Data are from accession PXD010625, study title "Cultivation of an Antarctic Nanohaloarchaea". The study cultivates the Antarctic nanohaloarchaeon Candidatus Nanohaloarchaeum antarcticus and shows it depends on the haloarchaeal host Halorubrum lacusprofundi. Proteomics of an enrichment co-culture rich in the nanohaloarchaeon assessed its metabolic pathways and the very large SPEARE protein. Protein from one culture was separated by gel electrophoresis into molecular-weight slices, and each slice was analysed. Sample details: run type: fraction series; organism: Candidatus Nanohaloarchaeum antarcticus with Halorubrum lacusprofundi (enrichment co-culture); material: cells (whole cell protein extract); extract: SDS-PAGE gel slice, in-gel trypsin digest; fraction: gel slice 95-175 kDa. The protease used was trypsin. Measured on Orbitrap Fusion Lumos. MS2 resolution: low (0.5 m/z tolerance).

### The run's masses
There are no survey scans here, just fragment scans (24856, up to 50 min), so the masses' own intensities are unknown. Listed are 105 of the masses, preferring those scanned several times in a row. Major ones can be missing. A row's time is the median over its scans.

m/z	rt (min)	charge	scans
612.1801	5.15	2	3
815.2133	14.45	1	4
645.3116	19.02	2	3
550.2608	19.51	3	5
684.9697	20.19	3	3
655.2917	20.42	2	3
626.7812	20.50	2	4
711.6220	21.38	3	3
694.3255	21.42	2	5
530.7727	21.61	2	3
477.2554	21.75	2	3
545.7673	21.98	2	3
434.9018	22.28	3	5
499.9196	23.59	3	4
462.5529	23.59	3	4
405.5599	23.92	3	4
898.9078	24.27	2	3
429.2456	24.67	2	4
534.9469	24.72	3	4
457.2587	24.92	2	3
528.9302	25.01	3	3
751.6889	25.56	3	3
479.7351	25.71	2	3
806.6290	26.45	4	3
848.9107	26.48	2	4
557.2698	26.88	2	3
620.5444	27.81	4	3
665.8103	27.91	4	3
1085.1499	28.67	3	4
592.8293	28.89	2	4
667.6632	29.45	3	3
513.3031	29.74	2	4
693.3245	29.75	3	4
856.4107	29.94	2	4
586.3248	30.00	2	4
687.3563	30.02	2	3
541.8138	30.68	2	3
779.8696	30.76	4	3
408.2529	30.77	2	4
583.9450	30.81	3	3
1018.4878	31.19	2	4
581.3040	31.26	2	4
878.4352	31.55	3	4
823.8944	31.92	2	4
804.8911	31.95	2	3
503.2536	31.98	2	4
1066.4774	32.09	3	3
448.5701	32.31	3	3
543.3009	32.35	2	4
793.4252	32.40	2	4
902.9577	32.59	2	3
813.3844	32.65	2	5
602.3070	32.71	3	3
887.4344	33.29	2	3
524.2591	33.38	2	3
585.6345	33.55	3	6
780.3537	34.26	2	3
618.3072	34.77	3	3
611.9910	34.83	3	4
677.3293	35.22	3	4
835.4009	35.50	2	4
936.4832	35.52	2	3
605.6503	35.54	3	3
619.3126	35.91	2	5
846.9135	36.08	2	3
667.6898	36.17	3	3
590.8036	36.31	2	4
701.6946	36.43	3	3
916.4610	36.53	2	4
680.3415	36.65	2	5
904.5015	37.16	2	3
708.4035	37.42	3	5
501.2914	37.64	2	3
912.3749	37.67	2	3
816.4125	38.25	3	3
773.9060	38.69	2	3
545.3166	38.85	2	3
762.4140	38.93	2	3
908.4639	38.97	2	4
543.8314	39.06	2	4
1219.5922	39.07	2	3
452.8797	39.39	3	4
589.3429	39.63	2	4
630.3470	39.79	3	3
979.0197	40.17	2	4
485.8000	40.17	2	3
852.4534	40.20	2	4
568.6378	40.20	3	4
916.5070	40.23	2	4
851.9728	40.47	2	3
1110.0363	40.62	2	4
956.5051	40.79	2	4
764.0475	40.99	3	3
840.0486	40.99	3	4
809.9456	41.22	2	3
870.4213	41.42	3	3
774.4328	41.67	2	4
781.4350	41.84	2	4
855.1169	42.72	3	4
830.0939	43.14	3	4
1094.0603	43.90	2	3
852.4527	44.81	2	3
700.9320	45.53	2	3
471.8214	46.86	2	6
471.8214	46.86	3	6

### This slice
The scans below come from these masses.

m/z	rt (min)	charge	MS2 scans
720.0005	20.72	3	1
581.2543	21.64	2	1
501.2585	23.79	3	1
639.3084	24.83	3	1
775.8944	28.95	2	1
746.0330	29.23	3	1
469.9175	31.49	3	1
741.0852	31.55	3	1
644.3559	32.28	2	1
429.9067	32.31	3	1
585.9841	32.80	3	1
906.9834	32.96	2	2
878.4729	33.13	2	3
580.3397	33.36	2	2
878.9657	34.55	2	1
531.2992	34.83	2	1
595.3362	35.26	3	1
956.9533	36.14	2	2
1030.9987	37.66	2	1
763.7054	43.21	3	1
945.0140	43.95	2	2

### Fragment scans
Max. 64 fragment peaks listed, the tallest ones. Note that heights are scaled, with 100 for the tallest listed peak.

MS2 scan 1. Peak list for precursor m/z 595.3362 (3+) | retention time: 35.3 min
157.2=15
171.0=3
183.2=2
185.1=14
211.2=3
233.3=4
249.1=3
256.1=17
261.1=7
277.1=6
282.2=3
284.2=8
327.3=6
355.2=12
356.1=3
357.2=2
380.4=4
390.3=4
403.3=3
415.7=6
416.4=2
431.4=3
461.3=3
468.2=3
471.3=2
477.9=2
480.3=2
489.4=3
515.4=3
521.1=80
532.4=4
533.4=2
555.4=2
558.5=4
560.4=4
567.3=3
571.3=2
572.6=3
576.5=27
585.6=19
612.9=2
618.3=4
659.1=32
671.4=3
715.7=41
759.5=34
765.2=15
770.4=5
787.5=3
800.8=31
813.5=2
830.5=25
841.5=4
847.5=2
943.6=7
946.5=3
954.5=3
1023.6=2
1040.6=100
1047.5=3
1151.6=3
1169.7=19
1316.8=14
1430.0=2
Match: AIAVLFEPIAPEKTER (firm, 99%)
Assigned peaks:
157.2=15 a2 or y1-H2O
171.0=3 ?
183.2=2 ?
185.1=14 b2
211.2=3 ?
233.3=4 ?
249.1=3 ?
256.1=17 b3
261.1=7 ?
277.1=6 ?
282.2=3 ?
284.2=8 ?
327.3=6 a4
355.2=12 b4
356.1=3 b4 13C
357.2=2 ?
380.4=4 y6^2
390.3=4 ?
403.3=3 ?
415.7=6 ?
416.4=2 ?
431.4=3 ?
461.3=3 ?
468.2=3 ?
471.3=2 ?
477.9=2 ?
480.3=2 ?
489.4=3 ?
515.4=3 ?
521.1=80 y9^2
532.4=4 ?
533.4=2 ?
555.4=2 ?
558.5=4 ?
560.4=4 ?
567.3=3 ?
571.3=2 ?
572.6=3 ?
576.5=27 y10-H2O^2
585.6=19 y10^2
612.9=2 ?
618.3=4 ?
659.1=32 y11^2
671.4=3 ?
715.7=41 y12^2
759.5=34 y6
765.2=15 y13^2
770.4=5 ?
787.5=3 ?
800.8=31 y14^2
813.5=2 ?
830.5=25 y7
841.5=4 b8
847.5=2 ?
943.6=7 y8
946.5=3 ?
954.5=3 b9
1023.6=2 y9-NH3
1040.6=100 y9
1047.5=3 ?
1151.6=3 y10-H2O
1169.7=19 y10
1316.8=14 y11
1430.0=2 ?

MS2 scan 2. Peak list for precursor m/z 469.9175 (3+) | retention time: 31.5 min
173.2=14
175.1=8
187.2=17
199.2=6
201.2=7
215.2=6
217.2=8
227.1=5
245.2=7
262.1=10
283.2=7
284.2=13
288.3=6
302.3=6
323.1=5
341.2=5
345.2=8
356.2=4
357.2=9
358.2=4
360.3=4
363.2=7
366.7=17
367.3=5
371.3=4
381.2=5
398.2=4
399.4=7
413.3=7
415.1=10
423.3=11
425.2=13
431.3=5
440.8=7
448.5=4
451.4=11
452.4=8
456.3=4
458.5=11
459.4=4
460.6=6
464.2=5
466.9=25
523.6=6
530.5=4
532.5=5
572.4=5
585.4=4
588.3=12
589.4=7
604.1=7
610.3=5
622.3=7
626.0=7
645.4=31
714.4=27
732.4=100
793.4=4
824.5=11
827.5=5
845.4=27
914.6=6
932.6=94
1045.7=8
Match: FNTISISGYHIR (firm, 99%)
Assigned peaks:
173.2=14 ?
175.1=8 y1
187.2=17 ?
199.2=6 ?
201.2=7 ?
215.2=6 ?
217.2=8 ?
227.1=5 ?
245.2=7 ?
262.1=10 b2
283.2=7 ?
284.2=13 ?
288.3=6 y2
302.3=6 ?
323.1=5 y5^2
341.2=5 ?
345.2=8 b3-H2O
356.2=4 ?
357.2=9 ?
358.2=4 ?
360.3=4 ?
363.2=7 b3
366.7=17 y6^2
367.3=5 ?
371.3=4 ?
381.2=5 ?
398.2=4 ?
399.4=7 ?
413.3=7 ?
415.1=10 ?
423.3=11 y7^2
425.2=13 y3
431.3=5 ?
440.8=7 ?
448.5=4 ?
451.4=11 ?
452.4=8 ?
456.3=4 ?
458.5=11 ?
459.4=4 ?
460.6=6 ?
464.2=5 ?
466.9=25 y8^2
523.6=6 ?
530.5=4 ?
532.5=5 ?
572.4=5 ?
585.4=4 ?
588.3=12 y4
589.4=7 ?
604.1=7 ?
610.3=5 ?
622.3=7 ?
626.0=7 ?
645.4=31 y5
714.4=27 ?
732.4=100 y6
793.4=4 ?
824.5=11 ?
827.5=5 ?
845.4=27 y7
914.6=6 ?
932.6=94 y8
1045.7=8 y9

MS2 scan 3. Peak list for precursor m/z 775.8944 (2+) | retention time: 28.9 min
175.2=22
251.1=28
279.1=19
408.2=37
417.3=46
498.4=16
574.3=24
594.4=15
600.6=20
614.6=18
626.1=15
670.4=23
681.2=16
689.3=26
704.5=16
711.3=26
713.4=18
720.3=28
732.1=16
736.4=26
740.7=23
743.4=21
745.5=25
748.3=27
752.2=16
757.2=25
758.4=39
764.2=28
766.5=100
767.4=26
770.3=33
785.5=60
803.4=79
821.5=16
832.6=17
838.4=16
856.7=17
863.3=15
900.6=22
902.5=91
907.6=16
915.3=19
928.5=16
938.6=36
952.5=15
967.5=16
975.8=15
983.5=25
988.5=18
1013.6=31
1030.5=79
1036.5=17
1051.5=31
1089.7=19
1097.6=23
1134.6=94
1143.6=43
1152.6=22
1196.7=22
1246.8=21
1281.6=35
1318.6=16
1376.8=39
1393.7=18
Match: LRETLGDAYDLER (firm, 99%)
Assigned peaks:
175.2=22 y1
251.1=28 ?
279.1=19 ?
408.2=37 ?
417.3=46 y3
498.4=16 ?
574.3=24 ?
594.4=15 ?
600.6=20 ?
614.6=18 ?
626.1=15 ?
670.4=23 b6
681.2=16 ?
689.3=26 ?
704.5=16 ?
711.3=26 ?
713.4=18 ?
720.3=28 ?
732.1=16 ?
736.4=26 ?
740.7=23 ?
743.4=21 ?
745.5=25 ?
748.3=27 ?
752.2=16 ?
757.2=25 ?
758.4=39 ?
764.2=28 ?
766.5=100 y6
767.4=26 y6 13C
770.3=33 ?
785.5=60 b7
803.4=79 ?
821.5=16 ?
832.6=17 ?
838.4=16 b8-H2O
856.7=17 ?
863.3=15 ?
900.6=22 ?
902.5=91 ?
907.6=16 ?
915.3=19 ?
928.5=16 ?
938.6=36 y8
952.5=15 ?
967.5=16 ?
975.8=15 ?
983.5=25 ?
988.5=18 ?
1013.6=31 ?
1030.5=79 ?
1036.5=17 ?
1051.5=31 y9
1089.7=19 ?
1097.6=23 ?
1134.6=94 b10
1143.6=43 ?
1152.6=22 y10
1196.7=22 ?
1246.8=21 ?
1281.6=35 y11
1318.6=16 ?
1376.8=39 b12
1393.7=18 ?

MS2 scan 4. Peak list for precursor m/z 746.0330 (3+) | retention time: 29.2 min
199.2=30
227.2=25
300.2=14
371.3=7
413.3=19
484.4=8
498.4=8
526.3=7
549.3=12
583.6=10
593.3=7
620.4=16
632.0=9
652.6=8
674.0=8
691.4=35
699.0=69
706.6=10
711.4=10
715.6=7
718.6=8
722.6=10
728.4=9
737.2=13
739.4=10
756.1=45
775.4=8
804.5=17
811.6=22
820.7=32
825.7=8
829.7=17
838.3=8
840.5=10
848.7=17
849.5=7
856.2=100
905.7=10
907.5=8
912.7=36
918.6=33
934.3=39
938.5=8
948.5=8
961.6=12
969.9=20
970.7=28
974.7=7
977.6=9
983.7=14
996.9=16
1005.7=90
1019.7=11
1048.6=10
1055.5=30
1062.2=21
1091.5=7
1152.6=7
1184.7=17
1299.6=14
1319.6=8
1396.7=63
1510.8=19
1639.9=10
Match: ILADIAENPDEHNIAASESAR (firm, 99%)
Assigned peaks:
199.2=30 a2
227.2=25 b2
300.2=14 ?
371.3=7 ?
413.3=19 b4
484.4=8 ?
498.4=8 ?
526.3=7 b5
549.3=12 y5
583.6=10 ?
593.3=7 y11^2
620.4=16 y6
632.0=9 ?
652.6=8 ?
674.0=8 ?
691.4=35 y7
699.0=69 y13^2
706.6=10 ?
711.4=10 ?
715.6=7 ?
718.6=8 ?
722.6=10 ?
728.4=9 ?
737.2=13 ?
739.4=10 ?
756.1=45 y14^2
775.4=8 ?
804.5=17 y8
811.6=22 y15-H2O^2
820.7=32 y15^2
825.7=8 ?
829.7=17 ?
838.3=8 ?
840.5=10 b8
848.7=17 ?
849.5=7 ?
856.2=100 y16^2
905.7=10 ?
907.5=8 ?
912.7=36 y17^2
918.6=33 y9
934.3=39 ?
938.5=8 ?
948.5=8 ?
961.6=12 ?
969.9=20 y18^2
970.7=28 ?
974.7=7 ?
977.6=9 ?
983.7=14 ?
996.9=16 ?
1005.7=90 y19^2
1019.7=11 ?
1048.6=10 ?
1055.5=30 y10
1062.2=21 y20^2
1091.5=7 ?
1152.6=7 ?
1184.7=17 y11
1299.6=14 y12
1319.6=8 ?
1396.7=63 y13
1510.8=19 y14
1639.9=10 y15

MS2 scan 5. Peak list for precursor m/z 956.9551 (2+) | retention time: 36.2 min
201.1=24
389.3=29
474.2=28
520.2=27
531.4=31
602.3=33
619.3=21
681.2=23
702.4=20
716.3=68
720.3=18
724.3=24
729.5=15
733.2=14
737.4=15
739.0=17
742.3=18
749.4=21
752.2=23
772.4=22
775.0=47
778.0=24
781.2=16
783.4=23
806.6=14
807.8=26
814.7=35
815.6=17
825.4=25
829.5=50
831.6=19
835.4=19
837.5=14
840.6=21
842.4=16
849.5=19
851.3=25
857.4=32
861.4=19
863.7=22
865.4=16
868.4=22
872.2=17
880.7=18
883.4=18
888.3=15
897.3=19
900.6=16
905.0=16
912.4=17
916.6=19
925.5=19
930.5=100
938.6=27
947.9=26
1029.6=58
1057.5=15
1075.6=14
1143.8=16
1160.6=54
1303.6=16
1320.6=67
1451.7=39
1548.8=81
Match: SLYPMC(cam)MVTINAGPETK at M+1 (firm, 99%)
Assigned peaks:
201.1=24 b2
389.3=29 ?
474.2=28 y4
520.2=27 ?
531.4=31 y5
602.3=33 y6
619.3=21 ?
681.2=23 ?
702.4=20 ?
716.3=68 y7
720.3=18 ?
724.3=24 a6
729.5=15 ?
733.2=14 ?
737.4=15 ?
739.0=17 ?
742.3=18 ?
749.4=21 ?
752.2=23 b6
772.4=22 ?
775.0=47 y14^2
778.0=24 ?
781.2=16 ?
783.4=23 ?
806.6=14 ?
807.8=26 ?
814.7=35 ?
815.6=17 ?
825.4=25 ?
829.5=50 y8
831.6=19 ?
835.4=19 ?
837.5=14 ?
840.6=21 ?
842.4=16 ?
849.5=19 ?
851.3=25 ?
857.4=32 ?
861.4=19 ?
863.7=22 ?
865.4=16 b7-H2O
868.4=22 ?
872.2=17 ?
880.7=18 ?
883.4=18 b7
888.3=15 ?
897.3=19 ?
900.6=16 ?
905.0=16 ?
912.4=17 ?
916.6=19 ?
925.5=19 ?
930.5=100 y9
938.6=27 ?
947.9=26 ?
1029.6=58 y10
1057.5=15 ?
1075.6=14 ?
1143.8=16 ?
1160.6=54 y11
1303.6=16 ?
1320.6=67 y12
1451.7=39 y13
1548.8=81 y14

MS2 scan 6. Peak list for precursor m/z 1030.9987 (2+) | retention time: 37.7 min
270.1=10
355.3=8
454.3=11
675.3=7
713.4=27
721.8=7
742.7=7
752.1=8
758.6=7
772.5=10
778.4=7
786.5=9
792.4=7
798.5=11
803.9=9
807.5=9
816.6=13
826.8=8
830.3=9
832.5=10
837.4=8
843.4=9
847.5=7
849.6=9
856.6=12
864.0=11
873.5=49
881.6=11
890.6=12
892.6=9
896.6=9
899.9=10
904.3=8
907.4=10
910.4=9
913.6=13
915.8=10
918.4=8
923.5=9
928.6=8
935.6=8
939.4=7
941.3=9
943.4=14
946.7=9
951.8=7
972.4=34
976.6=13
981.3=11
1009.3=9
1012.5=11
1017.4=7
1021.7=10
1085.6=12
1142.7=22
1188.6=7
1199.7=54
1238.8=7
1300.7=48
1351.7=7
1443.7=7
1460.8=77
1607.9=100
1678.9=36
Match: DGPLAFC(cam)TGGLVC(cam)PAQLER (firm, 99%)
Assigned peaks:
270.1=10 b3
355.3=8 a4
454.3=11 b5
675.3=7 ?
713.4=27 y6
721.8=7 ?
742.7=7 ?
752.1=8 ?
758.6=7 ?
772.5=10 ?
778.4=7 ?
786.5=9 ?
792.4=7 ?
798.5=11 ?
803.9=9 ?
807.5=9 ?
816.6=13 ?
826.8=8 ?
830.3=9 ?
832.5=10 ?
837.4=8 ?
843.4=9 ?
847.5=7 ?
849.6=9 ?
856.6=12 y7-NH3
864.0=11 ?
873.5=49 y7
881.6=11 ?
890.6=12 ?
892.6=9 ?
896.6=9 y16^2
899.9=10 ?
904.3=8 ?
907.4=10 ?
910.4=9 ?
913.6=13 ?
915.8=10 ?
918.4=8 ?
923.5=9 ?
928.6=8 ?
935.6=8 ?
939.4=7 ?
941.3=9 ?
943.4=14 ?
946.7=9 ?
951.8=7 ?
972.4=34 y8
976.6=13 b10
981.3=11 ?
1009.3=9 ?
1012.5=11 ?
1017.4=7 ?
1021.7=10 ?
1085.6=12 y9
1142.7=22 y10
1188.6=7 b12
1199.7=54 y11
1238.8=7 ?
1300.7=48 y12
1351.7=7 ?
1443.7=7 y13-NH3
1460.8=77 y13
1607.9=100 y14
1678.9=36 y15

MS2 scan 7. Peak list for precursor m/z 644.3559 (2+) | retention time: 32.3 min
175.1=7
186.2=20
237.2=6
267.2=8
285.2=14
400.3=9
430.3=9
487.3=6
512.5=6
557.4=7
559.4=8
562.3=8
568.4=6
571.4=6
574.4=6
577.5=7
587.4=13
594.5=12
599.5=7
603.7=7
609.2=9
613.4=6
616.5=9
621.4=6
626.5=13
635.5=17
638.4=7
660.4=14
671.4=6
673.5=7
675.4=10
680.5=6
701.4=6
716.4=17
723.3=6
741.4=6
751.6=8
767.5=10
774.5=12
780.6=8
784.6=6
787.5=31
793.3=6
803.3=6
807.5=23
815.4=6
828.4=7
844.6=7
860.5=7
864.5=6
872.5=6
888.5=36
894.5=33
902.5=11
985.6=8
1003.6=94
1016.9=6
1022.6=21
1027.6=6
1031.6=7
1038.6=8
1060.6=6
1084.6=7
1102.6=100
Match: GKVDTAEWLLR (firm, 99%)
Assigned peaks:
175.1=7 y1
186.2=20 b2
237.2=6 ?
267.2=8 b3-H2O
285.2=14 b3
400.3=9 b4
430.3=9 ?
487.3=6 ?
512.5=6 ?
557.4=7 ?
559.4=8 ?
562.3=8 ?
568.4=6 ?
571.4=6 ?
574.4=6 ?
577.5=7 ?
587.4=13 y4
594.5=12 ?
599.5=7 ?
603.7=7 ?
609.2=9 ?
613.4=6 ?
616.5=9 ?
621.4=6 ?
626.5=13 ?
635.5=17 p-H2O^2
638.4=7 ?
660.4=14 ?
671.4=6 ?
673.5=7 a7
675.4=10 ?
680.5=6 ?
701.4=6 b7
716.4=17 y5
723.3=6 ?
741.4=6 ?
751.6=8 ?
767.5=10 ?
774.5=12 ?
780.6=8 ?
784.6=6 ?
787.5=31 y6
793.3=6 ?
803.3=6 ?
807.5=23 ?
815.4=6 ?
828.4=7 ?
844.6=7 ?
860.5=7 ?
864.5=6 ?
872.5=6 ?
888.5=36 y7
894.5=33 ?
902.5=11 ?
985.6=8 y8-H2O
1003.6=94 y8
1016.9=6 ?
1022.6=21 ?
1027.6=6 ?
1031.6=7 ?
1038.6=8 ?
1060.6=6 ?
1084.6=7 y9-H2O
1102.6=100 y9

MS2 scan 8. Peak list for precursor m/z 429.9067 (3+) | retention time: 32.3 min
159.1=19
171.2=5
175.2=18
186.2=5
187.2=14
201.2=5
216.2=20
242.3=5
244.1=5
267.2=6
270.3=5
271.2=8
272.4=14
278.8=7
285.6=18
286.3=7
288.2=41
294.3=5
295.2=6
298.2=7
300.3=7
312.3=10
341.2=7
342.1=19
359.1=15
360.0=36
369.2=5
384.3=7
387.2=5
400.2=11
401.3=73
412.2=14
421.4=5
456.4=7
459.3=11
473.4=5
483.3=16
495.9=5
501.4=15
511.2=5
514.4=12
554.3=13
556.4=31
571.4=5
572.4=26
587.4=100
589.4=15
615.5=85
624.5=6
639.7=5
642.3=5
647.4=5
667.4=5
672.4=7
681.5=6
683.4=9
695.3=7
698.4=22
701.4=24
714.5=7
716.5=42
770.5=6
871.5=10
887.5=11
The same neutral mass as scan 7, in a different charge state and at about the same time. The peaks in common include scan 7's b2, b4, b7, y1, y4 and y5.
Match: GKVDTAEWLLR (firm, 99%)
Assigned peaks:
159.1=19 Imm-W
171.2=5 ?
175.2=18 y1
186.2=5 b2
187.2=14 ?
201.2=5 ?
216.2=20 ?
242.3=5 ?
244.1=5 ?
267.2=6 b3-H2O
270.3=5 y2-H2O
271.2=8 y2-NH3
272.4=14 ?
278.8=7 ?
285.6=18 ?
286.3=7 ?
288.2=41 y2
294.3=5 ?
295.2=6 ?
298.2=7 ?
300.3=7 ?
312.3=10 ?
341.2=7 ?
342.1=19 ?
359.1=15 y5^2
360.0=36 ?
369.2=5 ?
384.3=7 y3-NH3
387.2=5 ?
400.2=11 b4
401.3=73 y3
412.2=14 ?
421.4=5 ?
456.4=7 ?
459.3=11 ?
473.4=5 ?
483.3=16 b5-H2O
495.9=5 ?
501.4=15 b5
511.2=5 ?
514.4=12 ?
554.3=13 b6-H2O
556.4=31 ?
571.4=5 ?
572.4=26 b6
587.4=100 y4
589.4=15 ?
615.5=85 ?
624.5=6 ?
639.7=5 ?
642.3=5 ?
647.4=5 ?
667.4=5 ?
672.4=7 ?
681.5=6 ?
683.4=9 b7-H2O
695.3=7 ?
698.4=22 y5-H2O
701.4=24 b7
714.5=7 ?
716.5=42 y5
770.5=6 ?
871.5=10 y7-NH3
887.5=11 b8

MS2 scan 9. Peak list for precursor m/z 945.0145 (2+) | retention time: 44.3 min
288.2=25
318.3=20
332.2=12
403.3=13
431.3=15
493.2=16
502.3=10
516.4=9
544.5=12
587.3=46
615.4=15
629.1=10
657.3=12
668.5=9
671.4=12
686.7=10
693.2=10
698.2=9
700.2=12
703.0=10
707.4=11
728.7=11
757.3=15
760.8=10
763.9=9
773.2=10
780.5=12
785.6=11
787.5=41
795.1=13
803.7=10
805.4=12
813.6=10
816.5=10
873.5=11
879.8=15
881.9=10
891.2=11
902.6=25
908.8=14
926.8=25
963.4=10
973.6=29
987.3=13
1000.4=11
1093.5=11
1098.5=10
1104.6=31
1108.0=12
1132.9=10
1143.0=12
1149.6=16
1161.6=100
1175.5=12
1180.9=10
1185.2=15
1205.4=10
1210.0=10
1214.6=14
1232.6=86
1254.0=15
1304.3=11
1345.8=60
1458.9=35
Match: VFAILLAGMADSIPSDLR (firm, 99%)
Assigned peaks:
288.2=25 y2
318.3=20 b3
332.2=12 ?
403.3=13 y3
431.3=15 b4
493.2=16 ?
502.3=10 ?
516.4=9 a5
544.5=12 b5
587.3=46 y5
615.4=15 ?
629.1=10 ?
657.3=12 ?
668.5=9 ?
671.4=12 ?
686.7=10 ?
693.2=10 ?
698.2=9 ?
700.2=12 ?
703.0=10 ?
707.4=11 ?
728.7=11 ?
757.3=15 ?
760.8=10 ?
763.9=9 ?
773.2=10 ?
780.5=12 ?
785.6=11 b8
787.5=41 y7
795.1=13 ?
803.7=10 ?
805.4=12 ?
813.6=10 ?
816.5=10 ?
873.5=11 ?
879.8=15 ?
881.9=10 ?
891.2=11 ?
902.6=25 y8
908.8=14 ?
926.8=25 ?
963.4=10 ?
973.6=29 y9
987.3=13 ?
1000.4=11 ?
1093.5=11 ?
1098.5=10 ?
1104.6=31 y10
1108.0=12 ?
1132.9=10 ?
1143.0=12 ?
1149.6=16 ?
1161.6=100 y11
1175.5=12 ?
1180.9=10 ?
1185.2=15 ?
1205.4=10 ?
1210.0=10 ?
1214.6=14 ?
1232.6=86 y12
1254.0=15 ?
1304.3=11 ?
1345.8=60 y13
1458.9=35 y14

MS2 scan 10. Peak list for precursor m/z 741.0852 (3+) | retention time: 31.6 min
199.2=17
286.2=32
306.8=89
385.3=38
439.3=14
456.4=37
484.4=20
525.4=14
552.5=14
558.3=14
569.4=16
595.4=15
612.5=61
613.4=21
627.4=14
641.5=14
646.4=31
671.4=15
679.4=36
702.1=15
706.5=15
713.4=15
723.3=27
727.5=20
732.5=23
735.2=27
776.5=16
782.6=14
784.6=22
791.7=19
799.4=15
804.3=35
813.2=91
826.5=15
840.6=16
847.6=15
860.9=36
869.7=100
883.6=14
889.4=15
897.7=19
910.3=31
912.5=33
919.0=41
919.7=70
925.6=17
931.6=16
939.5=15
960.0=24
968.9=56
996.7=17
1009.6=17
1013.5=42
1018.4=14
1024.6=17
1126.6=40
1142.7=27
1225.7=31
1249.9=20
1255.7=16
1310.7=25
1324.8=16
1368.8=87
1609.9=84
Match: GEVVVIGATNRVDAIDPALRR (firm, 99%)
Assigned peaks:
199.2=17 ?
286.2=32 b3
306.8=89 y5^2
385.3=38 b4
439.3=14 ?
456.4=37 y8^2
484.4=20 b5
525.4=14 ?
552.5=14 ?
558.3=14 ?
569.4=16 a6
595.4=15 y5-NH3
612.5=61 y5
613.4=21 y5 13C
627.4=14 ?
641.5=14 y11^2
646.4=31 y18^3
671.4=15 ?
679.4=36 y19^3
702.1=15 ?
706.5=15 ?
713.4=15 ?
723.3=27 ?
727.5=20 y6
732.5=23 ?
735.2=27 p-H2O^3
776.5=16 ?
782.6=14 ?
784.6=22 y14^2
791.7=19 ?
799.4=15 ?
804.3=35 ?
813.2=91 y15^2
826.5=15 b9
840.6=16 y7
847.6=15 ?
860.9=36 ?
869.7=100 y16^2
883.6=14 ?
889.4=15 b18^2
897.7=19 ?
910.3=31 ?
912.5=33 ?
919.0=41 y17^2
919.7=70 ?
925.6=17 ?
931.6=16 ?
939.5=15 ?
960.0=24 ?
968.9=56 y18^2
996.7=17 ?
1009.6=17 ?
1013.5=42 ?
1018.4=14 y19^2
1024.6=17 ?
1126.6=40 ?
1142.7=27 ?
1225.7=31 ?
1249.9=20 ?
1255.7=16 ?
1310.7=25 b13
1324.8=16 ?
1368.8=87 ?
1609.9=84 b16

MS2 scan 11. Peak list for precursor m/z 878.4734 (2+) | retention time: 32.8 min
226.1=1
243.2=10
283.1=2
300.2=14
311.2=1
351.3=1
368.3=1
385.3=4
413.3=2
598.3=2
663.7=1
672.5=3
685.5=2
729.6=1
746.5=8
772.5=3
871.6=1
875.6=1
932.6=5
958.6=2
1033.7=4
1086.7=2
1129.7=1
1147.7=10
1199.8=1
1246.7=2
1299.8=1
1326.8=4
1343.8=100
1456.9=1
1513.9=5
Match: NQGIPVNTGEPIVVYR (firm, 99%)
Assigned peaks:
226.1=1 b2-NH3
243.2=10 b2
283.1=2 b3-NH3
300.2=14 b3
311.2=1 ?
351.3=1 ?
368.3=1 ?
385.3=4 a4
413.3=2 b4
598.3=2 ?
663.7=1 ?
672.5=3 y12^2
685.5=2 ?
729.6=1 ?
746.5=8 y6
772.5=3 ?
871.6=1 ?
875.6=1 y7
932.6=5 y8
958.6=2 ?
1033.7=4 y9
1086.7=2 ?
1129.7=1 y10-H2O
1147.7=10 y10
1199.8=1 ?
1246.7=2 y11
1299.8=1 ?
1326.8=4 y12-NH3
1343.8=100 y12
1456.9=1 ?
1513.9=5 y14

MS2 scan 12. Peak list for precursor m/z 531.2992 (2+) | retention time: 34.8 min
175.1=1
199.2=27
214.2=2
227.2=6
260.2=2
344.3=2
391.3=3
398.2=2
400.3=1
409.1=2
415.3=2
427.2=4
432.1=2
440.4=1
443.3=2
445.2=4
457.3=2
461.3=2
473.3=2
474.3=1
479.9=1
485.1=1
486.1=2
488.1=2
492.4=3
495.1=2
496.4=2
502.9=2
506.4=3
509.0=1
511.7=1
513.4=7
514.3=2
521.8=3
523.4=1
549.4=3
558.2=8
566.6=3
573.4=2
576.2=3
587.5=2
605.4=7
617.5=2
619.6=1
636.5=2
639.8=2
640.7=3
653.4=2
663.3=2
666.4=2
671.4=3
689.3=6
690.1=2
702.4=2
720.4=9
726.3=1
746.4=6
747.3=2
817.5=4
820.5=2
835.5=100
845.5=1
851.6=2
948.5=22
Match: LIDDLTMLK (firm, 99%)
Assigned peaks:
175.1=1 ?
199.2=27 a2
214.2=2 ?
227.2=6 b2
260.2=2 y2
344.3=2 ?
391.3=3 y3
398.2=2 ?
400.3=1 ?
409.1=2 ?
415.3=2 ?
427.2=4 ?
432.1=2 ?
440.4=1 ?
443.3=2 ?
445.2=4 ?
457.3=2 ?
461.3=2 ?
473.3=2 ?
474.3=1 ?
479.9=1 ?
485.1=1 ?
486.1=2 ?
488.1=2 ?
492.4=3 y4
495.1=2 ?
496.4=2 ?
502.9=2 ?
506.4=3 ?
509.0=1 ?
511.7=1 ?
513.4=7 ?
514.3=2 ?
521.8=3 ?
523.4=1 ?
549.4=3 ?
558.2=8 ?
566.6=3 ?
573.4=2 ?
576.2=3 ?
587.5=2 ?
605.4=7 y5
617.5=2 ?
619.6=1 ?
636.5=2 ?
639.8=2 ?
640.7=3 ?
653.4=2 ?
663.3=2 ?
666.4=2 ?
671.4=3 b6
689.3=6 ?
690.1=2 ?
702.4=2 ?
720.4=9 y6
726.3=1 ?
746.4=6 ?
747.3=2 ?
817.5=4 y7-H2O
820.5=2 ?
835.5=100 y7
845.5=1 ?
851.6=2 ?
948.5=22 y8

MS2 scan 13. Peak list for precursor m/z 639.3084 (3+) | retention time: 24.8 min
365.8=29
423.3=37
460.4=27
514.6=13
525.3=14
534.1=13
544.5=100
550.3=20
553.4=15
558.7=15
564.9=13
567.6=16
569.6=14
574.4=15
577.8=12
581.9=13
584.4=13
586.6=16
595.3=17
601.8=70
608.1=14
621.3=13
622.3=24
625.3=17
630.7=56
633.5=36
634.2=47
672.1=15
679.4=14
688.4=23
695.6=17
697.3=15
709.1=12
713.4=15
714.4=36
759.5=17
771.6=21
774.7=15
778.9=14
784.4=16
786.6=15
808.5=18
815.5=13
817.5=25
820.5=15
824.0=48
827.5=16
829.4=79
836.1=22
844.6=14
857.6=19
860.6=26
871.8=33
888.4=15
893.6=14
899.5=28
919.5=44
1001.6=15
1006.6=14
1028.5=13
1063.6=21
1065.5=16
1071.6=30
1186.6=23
Match: QRAEDLADEAEEANRAK (fair, 80%)
Assigned peaks:
365.8=29 ?
423.3=37 ?
460.4=27 ?
514.6=13 ?
525.3=14 ?
534.1=13 ?
544.5=100 ?
550.3=20 b10^2
553.4=15 ?
558.7=15 ?
564.9=13 ?
567.6=16 ?
569.6=14 ?
574.4=15 ?
577.8=12 ?
581.9=13 ?
584.4=13 ?
586.6=16 ?
595.3=17 ?
601.8=70 ?
608.1=14 ?
621.3=13 ?
622.3=24 ?
625.3=17 ?
630.7=56 ?
633.5=36 p-H2O^3
634.2=47 ?
672.1=15 ?
679.4=14 b12^2
688.4=23 y6
695.6=17 ?
697.3=15 ?
709.1=12 ?
713.4=15 b6
714.4=36 ?
759.5=17 ?
771.6=21 ?
774.7=15 ?
778.9=14 ?
784.4=16 b7
786.6=15 ?
808.5=18 ?
815.5=13 ?
817.5=25 y7
820.5=15 ?
824.0=48 ?
827.5=16 ?
829.4=79 ?
836.1=22 ?
844.6=14 ?
857.6=19 ?
860.6=26 ?
871.8=33 ?
888.4=15 y8
893.6=14 ?
899.5=28 b8
919.5=44 ?
1001.6=15 ?
1006.6=14 ?
1028.5=13 b9
1063.6=21 ?
1065.5=16 ?
1071.6=30 ?
1186.6=23 ?

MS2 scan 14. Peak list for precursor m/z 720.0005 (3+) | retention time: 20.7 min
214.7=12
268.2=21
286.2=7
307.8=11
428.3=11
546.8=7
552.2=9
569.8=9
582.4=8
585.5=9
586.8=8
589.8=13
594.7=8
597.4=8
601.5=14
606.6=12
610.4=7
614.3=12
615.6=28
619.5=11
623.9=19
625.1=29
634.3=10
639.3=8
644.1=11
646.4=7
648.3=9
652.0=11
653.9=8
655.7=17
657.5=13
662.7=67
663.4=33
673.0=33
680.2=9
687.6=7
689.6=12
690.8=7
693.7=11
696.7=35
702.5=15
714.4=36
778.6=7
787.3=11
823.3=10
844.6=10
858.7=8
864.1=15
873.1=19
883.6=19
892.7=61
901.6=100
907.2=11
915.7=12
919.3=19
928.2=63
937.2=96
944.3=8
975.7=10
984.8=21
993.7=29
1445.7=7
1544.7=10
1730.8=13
Match: ATLAGGNGGDDREGGTDADRPR (firm, 99%)
Assigned peaks:
214.7=12 y3^2
268.2=21 b3-H2O
286.2=7 b3
307.8=11 y5^2
428.3=11 y3
546.8=7 ?
552.2=9 ?
569.8=9 ?
582.4=8 y17^3
585.5=9 b7
586.8=8 ?
589.8=13 ?
594.7=8 ?
597.4=8 y5-NH3
601.5=14 y18^3
606.6=12 ?
610.4=7 ?
614.3=12 y5
615.6=28 y11^2
619.5=11 ?
623.9=19 ?
625.1=29 y19^3 or b8-NH3
634.3=10 ?
639.3=8 ?
644.1=11 ?
646.4=7 ?
648.3=9 ?
652.0=11 ?
653.9=8 ?
655.7=17 b15-H2O^2
657.5=13 ?
662.7=67 y20^3
663.4=33 ?
673.0=33 y12^2
680.2=9 ?
687.6=7 ?
689.6=12 ?
690.8=7 ?
693.7=11 ?
696.7=35 y21^3
702.5=15 ?
714.4=36 p-H2O^3
778.6=7 ?
787.3=11 y15^2
823.3=10 ?
844.6=10 y16^2
858.7=8 ?
864.1=15 y17-H2O^2
873.1=19 y17^2
883.6=19 ?
892.7=61 ?
901.6=100 y18^2
907.2=11 ?
915.7=12 ?
919.3=19 ?
928.2=63 ?
937.2=96 y19^2
944.3=8 ?
975.7=10 ?
984.8=21 ?
993.7=29 y20^2
1445.7=7 ?
1544.7=10 b17
1730.8=13 b19

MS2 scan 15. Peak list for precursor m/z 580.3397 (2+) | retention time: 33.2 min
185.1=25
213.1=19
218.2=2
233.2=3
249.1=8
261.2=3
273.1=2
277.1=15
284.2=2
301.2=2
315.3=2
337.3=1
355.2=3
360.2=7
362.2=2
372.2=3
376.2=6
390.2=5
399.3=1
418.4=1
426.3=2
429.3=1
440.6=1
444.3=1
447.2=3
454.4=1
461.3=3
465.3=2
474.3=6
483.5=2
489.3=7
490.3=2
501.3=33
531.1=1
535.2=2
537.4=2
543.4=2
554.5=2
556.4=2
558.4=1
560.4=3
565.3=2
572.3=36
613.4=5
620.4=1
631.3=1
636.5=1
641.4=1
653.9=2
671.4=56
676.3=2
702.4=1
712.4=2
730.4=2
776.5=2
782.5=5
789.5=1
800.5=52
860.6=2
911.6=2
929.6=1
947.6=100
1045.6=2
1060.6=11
Match: VLFEVAPSVAK (firm, 99%)
Assigned peaks:
185.1=25 a2
213.1=19 b2
218.2=2 y2
233.2=3 ?
249.1=8 ?
261.2=3 ?
273.1=2 ?
277.1=15 ?
284.2=2 ?
301.2=2 ?
315.3=2 ?
337.3=1 ?
355.2=3 ?
360.2=7 b3
362.2=2 ?
372.2=3 ?
376.2=6 ?
390.2=5 ?
399.3=1 ?
418.4=1 ?
426.3=2 ?
429.3=1 ?
440.6=1 ?
444.3=1 ?
447.2=3 ?
454.4=1 ?
461.3=3 a4
465.3=2 y9-H2O^2
474.3=6 y9^2
483.5=2 ?
489.3=7 b4
490.3=2 b4 13C
501.3=33 y5
531.1=1 ?
535.2=2 ?
537.4=2 ?
543.4=2 ?
554.5=2 y6-H2O
556.4=2 ?
558.4=1 ?
560.4=3 a5
565.3=2 ?
572.3=36 y6
613.4=5 ?
620.4=1 ?
631.3=1 ?
636.5=1 ?
641.4=1 ?
653.9=2 ?
671.4=56 y7
676.3=2 ?
702.4=1 ?
712.4=2 ?
730.4=2 ?
776.5=2 ?
782.5=5 y8-H2O
789.5=1 ?
800.5=52 y8
860.6=2 ?
911.6=2 ?
929.6=1 ?
947.6=100 y9
1045.6=2 ?
1060.6=11 y10

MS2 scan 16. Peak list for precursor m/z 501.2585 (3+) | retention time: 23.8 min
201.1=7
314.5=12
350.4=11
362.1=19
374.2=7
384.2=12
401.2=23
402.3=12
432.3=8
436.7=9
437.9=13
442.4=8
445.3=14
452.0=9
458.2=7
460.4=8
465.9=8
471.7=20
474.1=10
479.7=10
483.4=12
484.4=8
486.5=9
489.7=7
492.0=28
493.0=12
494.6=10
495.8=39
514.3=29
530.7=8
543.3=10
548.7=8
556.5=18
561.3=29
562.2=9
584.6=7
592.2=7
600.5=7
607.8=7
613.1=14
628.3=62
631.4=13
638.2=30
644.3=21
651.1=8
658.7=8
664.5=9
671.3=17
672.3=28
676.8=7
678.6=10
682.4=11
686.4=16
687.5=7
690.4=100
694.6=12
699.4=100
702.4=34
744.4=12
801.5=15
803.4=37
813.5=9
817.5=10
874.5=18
Match: RDEINAIEEREK (firm, 99%)
Assigned peaks:
201.1=7 b3^2
314.5=12 ?
350.4=11 b6^2
362.1=19 ?
374.2=7 ?
384.2=12 ?
401.2=23 b3
402.3=12 ?
432.3=8 y3
436.7=9 ?
437.9=13 y7^2
442.4=8 ?
445.3=14 ?
452.0=9 ?
458.2=7 ?
460.4=8 ?
465.9=8 ?
471.7=20 ?
474.1=10 ?
479.7=10 ?
483.4=12 ?
484.4=8 ?
486.5=9 ?
489.7=7 ?
492.0=28 ?
493.0=12 ?
494.6=10 ?
495.8=39 ?
514.3=29 b4
530.7=8 ?
543.3=10 y4-H2O
548.7=8 ?
556.5=18 ?
561.3=29 y4
562.2=9 y4 13C
584.6=7 ?
592.2=7 ?
600.5=7 ?
607.8=7 ?
613.1=14 ?
628.3=62 b5
631.4=13 ?
638.2=30 ?
644.3=21 ?
651.1=8 ?
658.7=8 ?
664.5=9 ?
671.3=17 ?
672.3=28 y5-H2O
676.8=7 ?
678.6=10 b11^2
682.4=11 ?
686.4=16 ?
687.5=7 ?
690.4=100 y5
694.6=12 ?
699.4=100 b6
702.4=34 ?
744.4=12 ?
801.5=15 ?
803.4=37 y6
813.5=9 ?
817.5=10 ?
874.5=18 y7

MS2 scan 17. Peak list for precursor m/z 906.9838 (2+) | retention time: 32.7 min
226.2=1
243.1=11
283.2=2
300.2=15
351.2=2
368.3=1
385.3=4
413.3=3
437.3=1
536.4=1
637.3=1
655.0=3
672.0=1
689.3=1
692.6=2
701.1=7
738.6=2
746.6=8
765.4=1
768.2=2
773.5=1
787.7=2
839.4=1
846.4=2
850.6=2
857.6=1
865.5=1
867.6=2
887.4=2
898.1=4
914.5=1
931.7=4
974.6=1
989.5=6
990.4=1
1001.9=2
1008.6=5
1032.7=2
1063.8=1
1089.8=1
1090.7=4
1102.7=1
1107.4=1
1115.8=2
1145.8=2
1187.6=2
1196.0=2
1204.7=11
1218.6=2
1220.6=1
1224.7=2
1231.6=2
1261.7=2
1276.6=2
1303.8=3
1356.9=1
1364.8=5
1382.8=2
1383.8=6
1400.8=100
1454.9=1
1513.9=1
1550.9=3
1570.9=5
Compared with scan 11, this peptide measures about 57.02 Da heavier. The peaks in common include that scan's b2, b3, b4 and y6. Moved by the same mass: scan 11's y8 to 989.5, y9 to 1090.7, y10 to 1204.7, y11 to 1303.8, y12 to 1400.8.
Match: NQGIPVNTGE(cam)PIVVYR (fair, 75%)
Assigned peaks:
226.2=1 ?
243.1=11 b2
283.2=2 ?
300.2=15 b3
351.2=2 ?
368.3=1 ?
385.3=4 a4
413.3=3 b4
437.3=1 y3
536.4=1 y4
637.3=1 ?
655.0=3 ?
672.0=1 ?
689.3=1 ?
692.6=2 ?
701.1=7 y12^2
738.6=2 ?
746.6=8 y6
765.4=1 ?
768.2=2 ?
773.5=1 ?
787.7=2 ?
839.4=1 ?
846.4=2 ?
850.6=2 ?
857.6=1 ?
865.5=1 ?
867.6=2 ?
887.4=2 ?
898.1=4 p-H2O^2
914.5=1 ?
931.7=4 ?
974.6=1 ?
989.5=6 y8
990.4=1 y8 13C
1001.9=2 ?
1008.6=5 ?
1032.7=2 ?
1063.8=1 ?
1089.8=1 ?
1090.7=4 y9
1102.7=1 ?
1107.4=1 ?
1115.8=2 ?
1145.8=2 ?
1187.6=2 y10-NH3
1196.0=2 ?
1204.7=11 y10
1218.6=2 ?
1220.6=1 ?
1224.7=2 ?
1231.6=2 ?
1261.7=2 ?
1276.6=2 ?
1303.8=3 y11
1356.9=1 ?
1364.8=5 ?
1382.8=2 ?
1383.8=6 y12-NH3
1400.8=100 y12
1454.9=1 ?
1513.9=1 ?
1550.9=3 ?
1570.9=5 y14

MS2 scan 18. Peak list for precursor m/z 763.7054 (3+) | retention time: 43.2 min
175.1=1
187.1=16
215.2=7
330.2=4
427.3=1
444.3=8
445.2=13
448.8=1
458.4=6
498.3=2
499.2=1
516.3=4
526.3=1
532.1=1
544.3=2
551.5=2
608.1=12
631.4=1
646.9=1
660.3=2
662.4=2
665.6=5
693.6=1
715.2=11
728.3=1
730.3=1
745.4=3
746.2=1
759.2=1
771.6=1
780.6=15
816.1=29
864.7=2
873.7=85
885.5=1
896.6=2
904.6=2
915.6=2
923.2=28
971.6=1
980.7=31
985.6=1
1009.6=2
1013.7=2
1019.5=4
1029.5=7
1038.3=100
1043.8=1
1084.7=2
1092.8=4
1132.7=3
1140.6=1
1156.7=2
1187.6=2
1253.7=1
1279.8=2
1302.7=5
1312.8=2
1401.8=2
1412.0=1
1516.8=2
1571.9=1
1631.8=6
Match: DVDDVDAMVDIADRVTDAVVR (firm, 99%)
Assigned peaks:
175.1=1 ?
187.1=16 a2 or y3^2
215.2=7 b2
330.2=4 b3
427.3=1 ?
444.3=8 y4
445.2=13 b4
448.8=1 ?
458.4=6 y8^2
498.3=2 ?
499.2=1 ?
516.3=4 ?
526.3=1 ?
532.1=1 ?
544.3=2 ?
551.5=2 y10^2
608.1=12 y11^2
631.4=1 ?
646.9=1 ?
660.3=2 ?
662.4=2 ?
665.6=5 y12^2
693.6=1 ?
715.2=11 y13^2
728.3=1 ?
730.3=1 ?
745.4=3 ?
746.2=1 ?
759.2=1 ?
771.6=1 ?
780.6=15 y14^2
816.1=29 y15^2
864.7=2 y16-H2O^2
873.7=85 y16^2
885.5=1 ?
896.6=2 ?
904.6=2 ?
915.6=2 y8
923.2=28 y17^2
971.6=1 ?
980.7=31 y18^2
985.6=1 ?
1009.6=2 ?
1013.7=2 ?
1019.5=4 ?
1029.5=7 ?
1038.3=100 y19^2
1043.8=1 ?
1084.7=2 ?
1092.8=4 ?
1132.7=3 ?
1140.6=1 ?
1156.7=2 ?
1187.6=2 ?
1253.7=1 ?
1279.8=2 ?
1302.7=5 ?
1312.8=2 ?
1401.8=2 ?
1412.0=1 ?
1516.8=2 ?
1571.9=1 ?
1631.8=6 ?

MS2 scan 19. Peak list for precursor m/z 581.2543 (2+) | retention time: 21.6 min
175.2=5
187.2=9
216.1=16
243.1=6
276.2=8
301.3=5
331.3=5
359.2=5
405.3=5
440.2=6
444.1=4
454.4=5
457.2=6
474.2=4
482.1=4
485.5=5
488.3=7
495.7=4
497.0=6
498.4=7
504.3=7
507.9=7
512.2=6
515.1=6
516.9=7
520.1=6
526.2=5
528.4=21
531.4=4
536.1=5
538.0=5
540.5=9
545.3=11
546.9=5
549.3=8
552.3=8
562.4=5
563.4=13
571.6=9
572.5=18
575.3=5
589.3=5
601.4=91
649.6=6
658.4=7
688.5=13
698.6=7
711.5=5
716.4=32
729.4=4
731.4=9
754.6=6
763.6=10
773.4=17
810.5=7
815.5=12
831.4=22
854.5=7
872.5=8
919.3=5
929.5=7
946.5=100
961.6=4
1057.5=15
Match: SQDDDPVETR (firm, 99%)
Assigned peaks:
175.2=5 y1
187.2=9 ?
216.1=16 b2
243.1=6 ?
276.2=8 y2
301.3=5 y5^2
331.3=5 b3
359.2=5 ?
405.3=5 y3
440.2=6 ?
444.1=4 ?
454.4=5 ?
457.2=6 ?
474.2=4 ?
482.1=4 ?
485.5=5 ?
488.3=7 ?
495.7=4 ?
497.0=6 ?
498.4=7 ?
504.3=7 y4
507.9=7 ?
512.2=6 ?
515.1=6 ?
516.9=7 ?
520.1=6 ?
526.2=5 ?
528.4=21 ?
531.4=4 ?
536.1=5 ?
538.0=5 ?
540.5=9 ?
545.3=11 ?
546.9=5 ?
549.3=8 ?
552.3=8 ?
562.4=5 ?
563.4=13 ?
571.6=9 ?
572.5=18 p-H2O^2
575.3=5 ?
589.3=5 ?
601.4=91 y5
649.6=6 ?
658.4=7 b6
688.5=13 ?
698.6=7 ?
711.5=5 ?
716.4=32 y6
729.4=4 ?
731.4=9 ?
754.6=6 ?
763.6=10 ?
773.4=17 ?
810.5=7 ?
815.5=12 ?
831.4=22 y7
854.5=7 ?
872.5=8 ?
919.3=5 ?
929.5=7 y8-NH3
946.5=100 y8
961.6=4 ?
1057.5=15 y9-NH3

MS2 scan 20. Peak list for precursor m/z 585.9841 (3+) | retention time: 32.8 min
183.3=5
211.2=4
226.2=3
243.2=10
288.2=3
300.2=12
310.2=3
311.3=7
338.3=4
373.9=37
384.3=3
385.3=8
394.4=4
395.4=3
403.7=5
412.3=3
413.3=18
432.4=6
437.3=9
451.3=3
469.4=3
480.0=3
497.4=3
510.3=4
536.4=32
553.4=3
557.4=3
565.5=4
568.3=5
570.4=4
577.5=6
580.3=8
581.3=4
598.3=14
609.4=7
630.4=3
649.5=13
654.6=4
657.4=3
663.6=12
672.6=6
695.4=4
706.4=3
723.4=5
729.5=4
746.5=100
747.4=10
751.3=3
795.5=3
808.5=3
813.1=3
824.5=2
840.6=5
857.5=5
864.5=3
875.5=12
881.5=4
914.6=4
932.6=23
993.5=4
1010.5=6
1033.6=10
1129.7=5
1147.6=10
Same neutral mass as scan 11, in a different charge state and at about the same time. Recurring here: scan 11's b3, b4, y6, y7, y8, y9, y10 and y12^2.
Match: NQGIPVNTGEPIVVYR (firm, 99%)
Assigned peaks:
183.3=5 ?
211.2=4 ?
226.2=3 b2-NH3
243.2=10 b2
288.2=3 ?
300.2=12 b3
310.2=3 ?
311.3=7 ?
338.3=4 y2
373.9=37 y6^2
384.3=3 ?
385.3=8 a4
394.4=4 ?
395.4=3 ?
403.7=5 ?
412.3=3 ?
413.3=18 b4
432.4=6 ?
437.3=9 y3
451.3=3 ?
469.4=3 ?
480.0=3 ?
497.4=3 ?
510.3=4 b5
536.4=32 y4
553.4=3 ?
557.4=3 ?
565.5=4 ?
568.3=5 ?
570.4=4 ?
577.5=6 ?
580.3=8 ?
581.3=4 ?
598.3=14 ?
609.4=7 b6
630.4=3 ?
649.5=13 y5
654.6=4 ?
657.4=3 ?
663.6=12 y12-H2O^2
672.6=6 y12^2
695.4=4 a7
706.4=3 b7-NH3
723.4=5 b7
729.5=4 ?
746.5=100 y6
747.4=10 y6 13C
751.3=3 ?
795.5=3 ?
808.5=3 ?
813.1=3 ?
824.5=2 b8
840.6=5 ?
857.5=5 y7-H2O
864.5=3 b9-NH3
875.5=12 y7
881.5=4 b9
914.6=4 y8-H2O
932.6=23 y8
993.5=4 b10-NH3
1010.5=6 b10
1033.6=10 y9
1129.7=5 y10-H2O
1147.6=10 y10

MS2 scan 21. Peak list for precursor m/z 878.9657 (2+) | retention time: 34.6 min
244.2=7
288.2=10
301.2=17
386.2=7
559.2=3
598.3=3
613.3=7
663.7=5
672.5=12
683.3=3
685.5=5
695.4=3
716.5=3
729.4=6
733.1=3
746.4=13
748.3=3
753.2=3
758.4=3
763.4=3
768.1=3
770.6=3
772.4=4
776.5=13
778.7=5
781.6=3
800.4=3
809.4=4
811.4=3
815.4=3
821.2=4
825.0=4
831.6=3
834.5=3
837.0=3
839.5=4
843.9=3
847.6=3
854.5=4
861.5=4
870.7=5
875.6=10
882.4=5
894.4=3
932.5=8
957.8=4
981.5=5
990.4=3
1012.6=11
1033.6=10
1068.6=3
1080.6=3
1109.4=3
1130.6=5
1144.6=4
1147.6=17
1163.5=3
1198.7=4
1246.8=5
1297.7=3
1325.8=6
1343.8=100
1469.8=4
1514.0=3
Relative to scan 11, the neutral mass is about 0.98 Da heavier. Recurring here: scan 11's y7, y8, y9, y10, y11, y12, y12^2 and y14.
Match: N(deam)QGIPVNTGEPIVVYR (good, 90%); else NQ(deam)GIPVNTGEPIVVYR (speculative, 10%)
Same sequence; the site is what is uncertain.
Assigned peaks, assuming the first:
244.2=7 b2
288.2=10 ?
301.2=17 b3
386.2=7 a4
559.2=3 ?
598.3=3 ?
613.3=7 ?
663.7=5 ?
672.5=12 y12^2
683.3=3 ?
685.5=5 ?
695.4=3 ?
716.5=3 ?
729.4=6 ?
733.1=3 ?
746.4=13 y6
748.3=3 ?
753.2=3 ?
758.4=3 ?
763.4=3 ?
768.1=3 ?
770.6=3 ?
772.4=4 ?
776.5=13 ?
778.7=5 ?
781.6=3 ?
800.4=3 ?
809.4=4 ?
811.4=3 ?
815.4=3 ?
821.2=4 ?
825.0=4 ?
831.6=3 ?
834.5=3 ?
837.0=3 ?
839.5=4 ?
843.9=3 ?
847.6=3 ?
854.5=4 a9
861.5=4 ?
870.7=5 ?
875.6=10 y7
882.4=5 b9
894.4=3 ?
932.5=8 y8
957.8=4 ?
981.5=5 ?
990.4=3 ?
1012.6=11 ?
1033.6=10 y9
1068.6=3 ?
1080.6=3 a11
1109.4=3 ?
1130.6=5 y10-NH3
1144.6=4 ?
1147.6=17 y10
1163.5=3 ?
1198.7=4 ?
1246.8=5 y11
1297.7=3 ?
1325.8=6 y12-H2O
1343.8=100 y12
1469.8=4 ?
1514.0=3 y14

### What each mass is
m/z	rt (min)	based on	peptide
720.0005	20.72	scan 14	ATLAGGNGGDDREGGTDADRPR
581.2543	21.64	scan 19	SQDDDPVETR
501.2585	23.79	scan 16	RDEINAIEEREK
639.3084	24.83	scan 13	QRAEDLADEAEEANRAK (uncertain)
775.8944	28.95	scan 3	LRETLGDAYDLER
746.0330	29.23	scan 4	ILADIAENPDEHNIAASESAR
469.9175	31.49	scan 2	FNTISISGYHIR
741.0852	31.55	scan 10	GEVVVIGATNRVDAIDPALRR
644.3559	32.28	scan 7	GKVDTAEWLLR
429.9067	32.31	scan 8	GKVDTAEWLLR
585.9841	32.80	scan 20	NQGIPVNTGEPIVVYR
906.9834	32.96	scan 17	NQGIPVNTGE(cam)PIVVYR (uncertain)
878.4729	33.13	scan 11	NQGIPVNTGEPIVVYR
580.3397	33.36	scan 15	VLFEVAPSVAK
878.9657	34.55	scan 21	N(deam)QGIPVNTGEPIVVYR (site uncertain)
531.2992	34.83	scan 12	LIDDLTMLK
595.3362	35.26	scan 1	AIAVLFEPIAPEKTER
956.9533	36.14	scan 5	SLYPMC(cam)MVTINAGPETK at M+1
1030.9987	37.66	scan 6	DGPLAFC(cam)TGGLVC(cam)PAQLER
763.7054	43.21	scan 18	DVDDVDAMVDIADRVTDAVVR
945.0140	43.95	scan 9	VFAILLAGMADSIPSDLR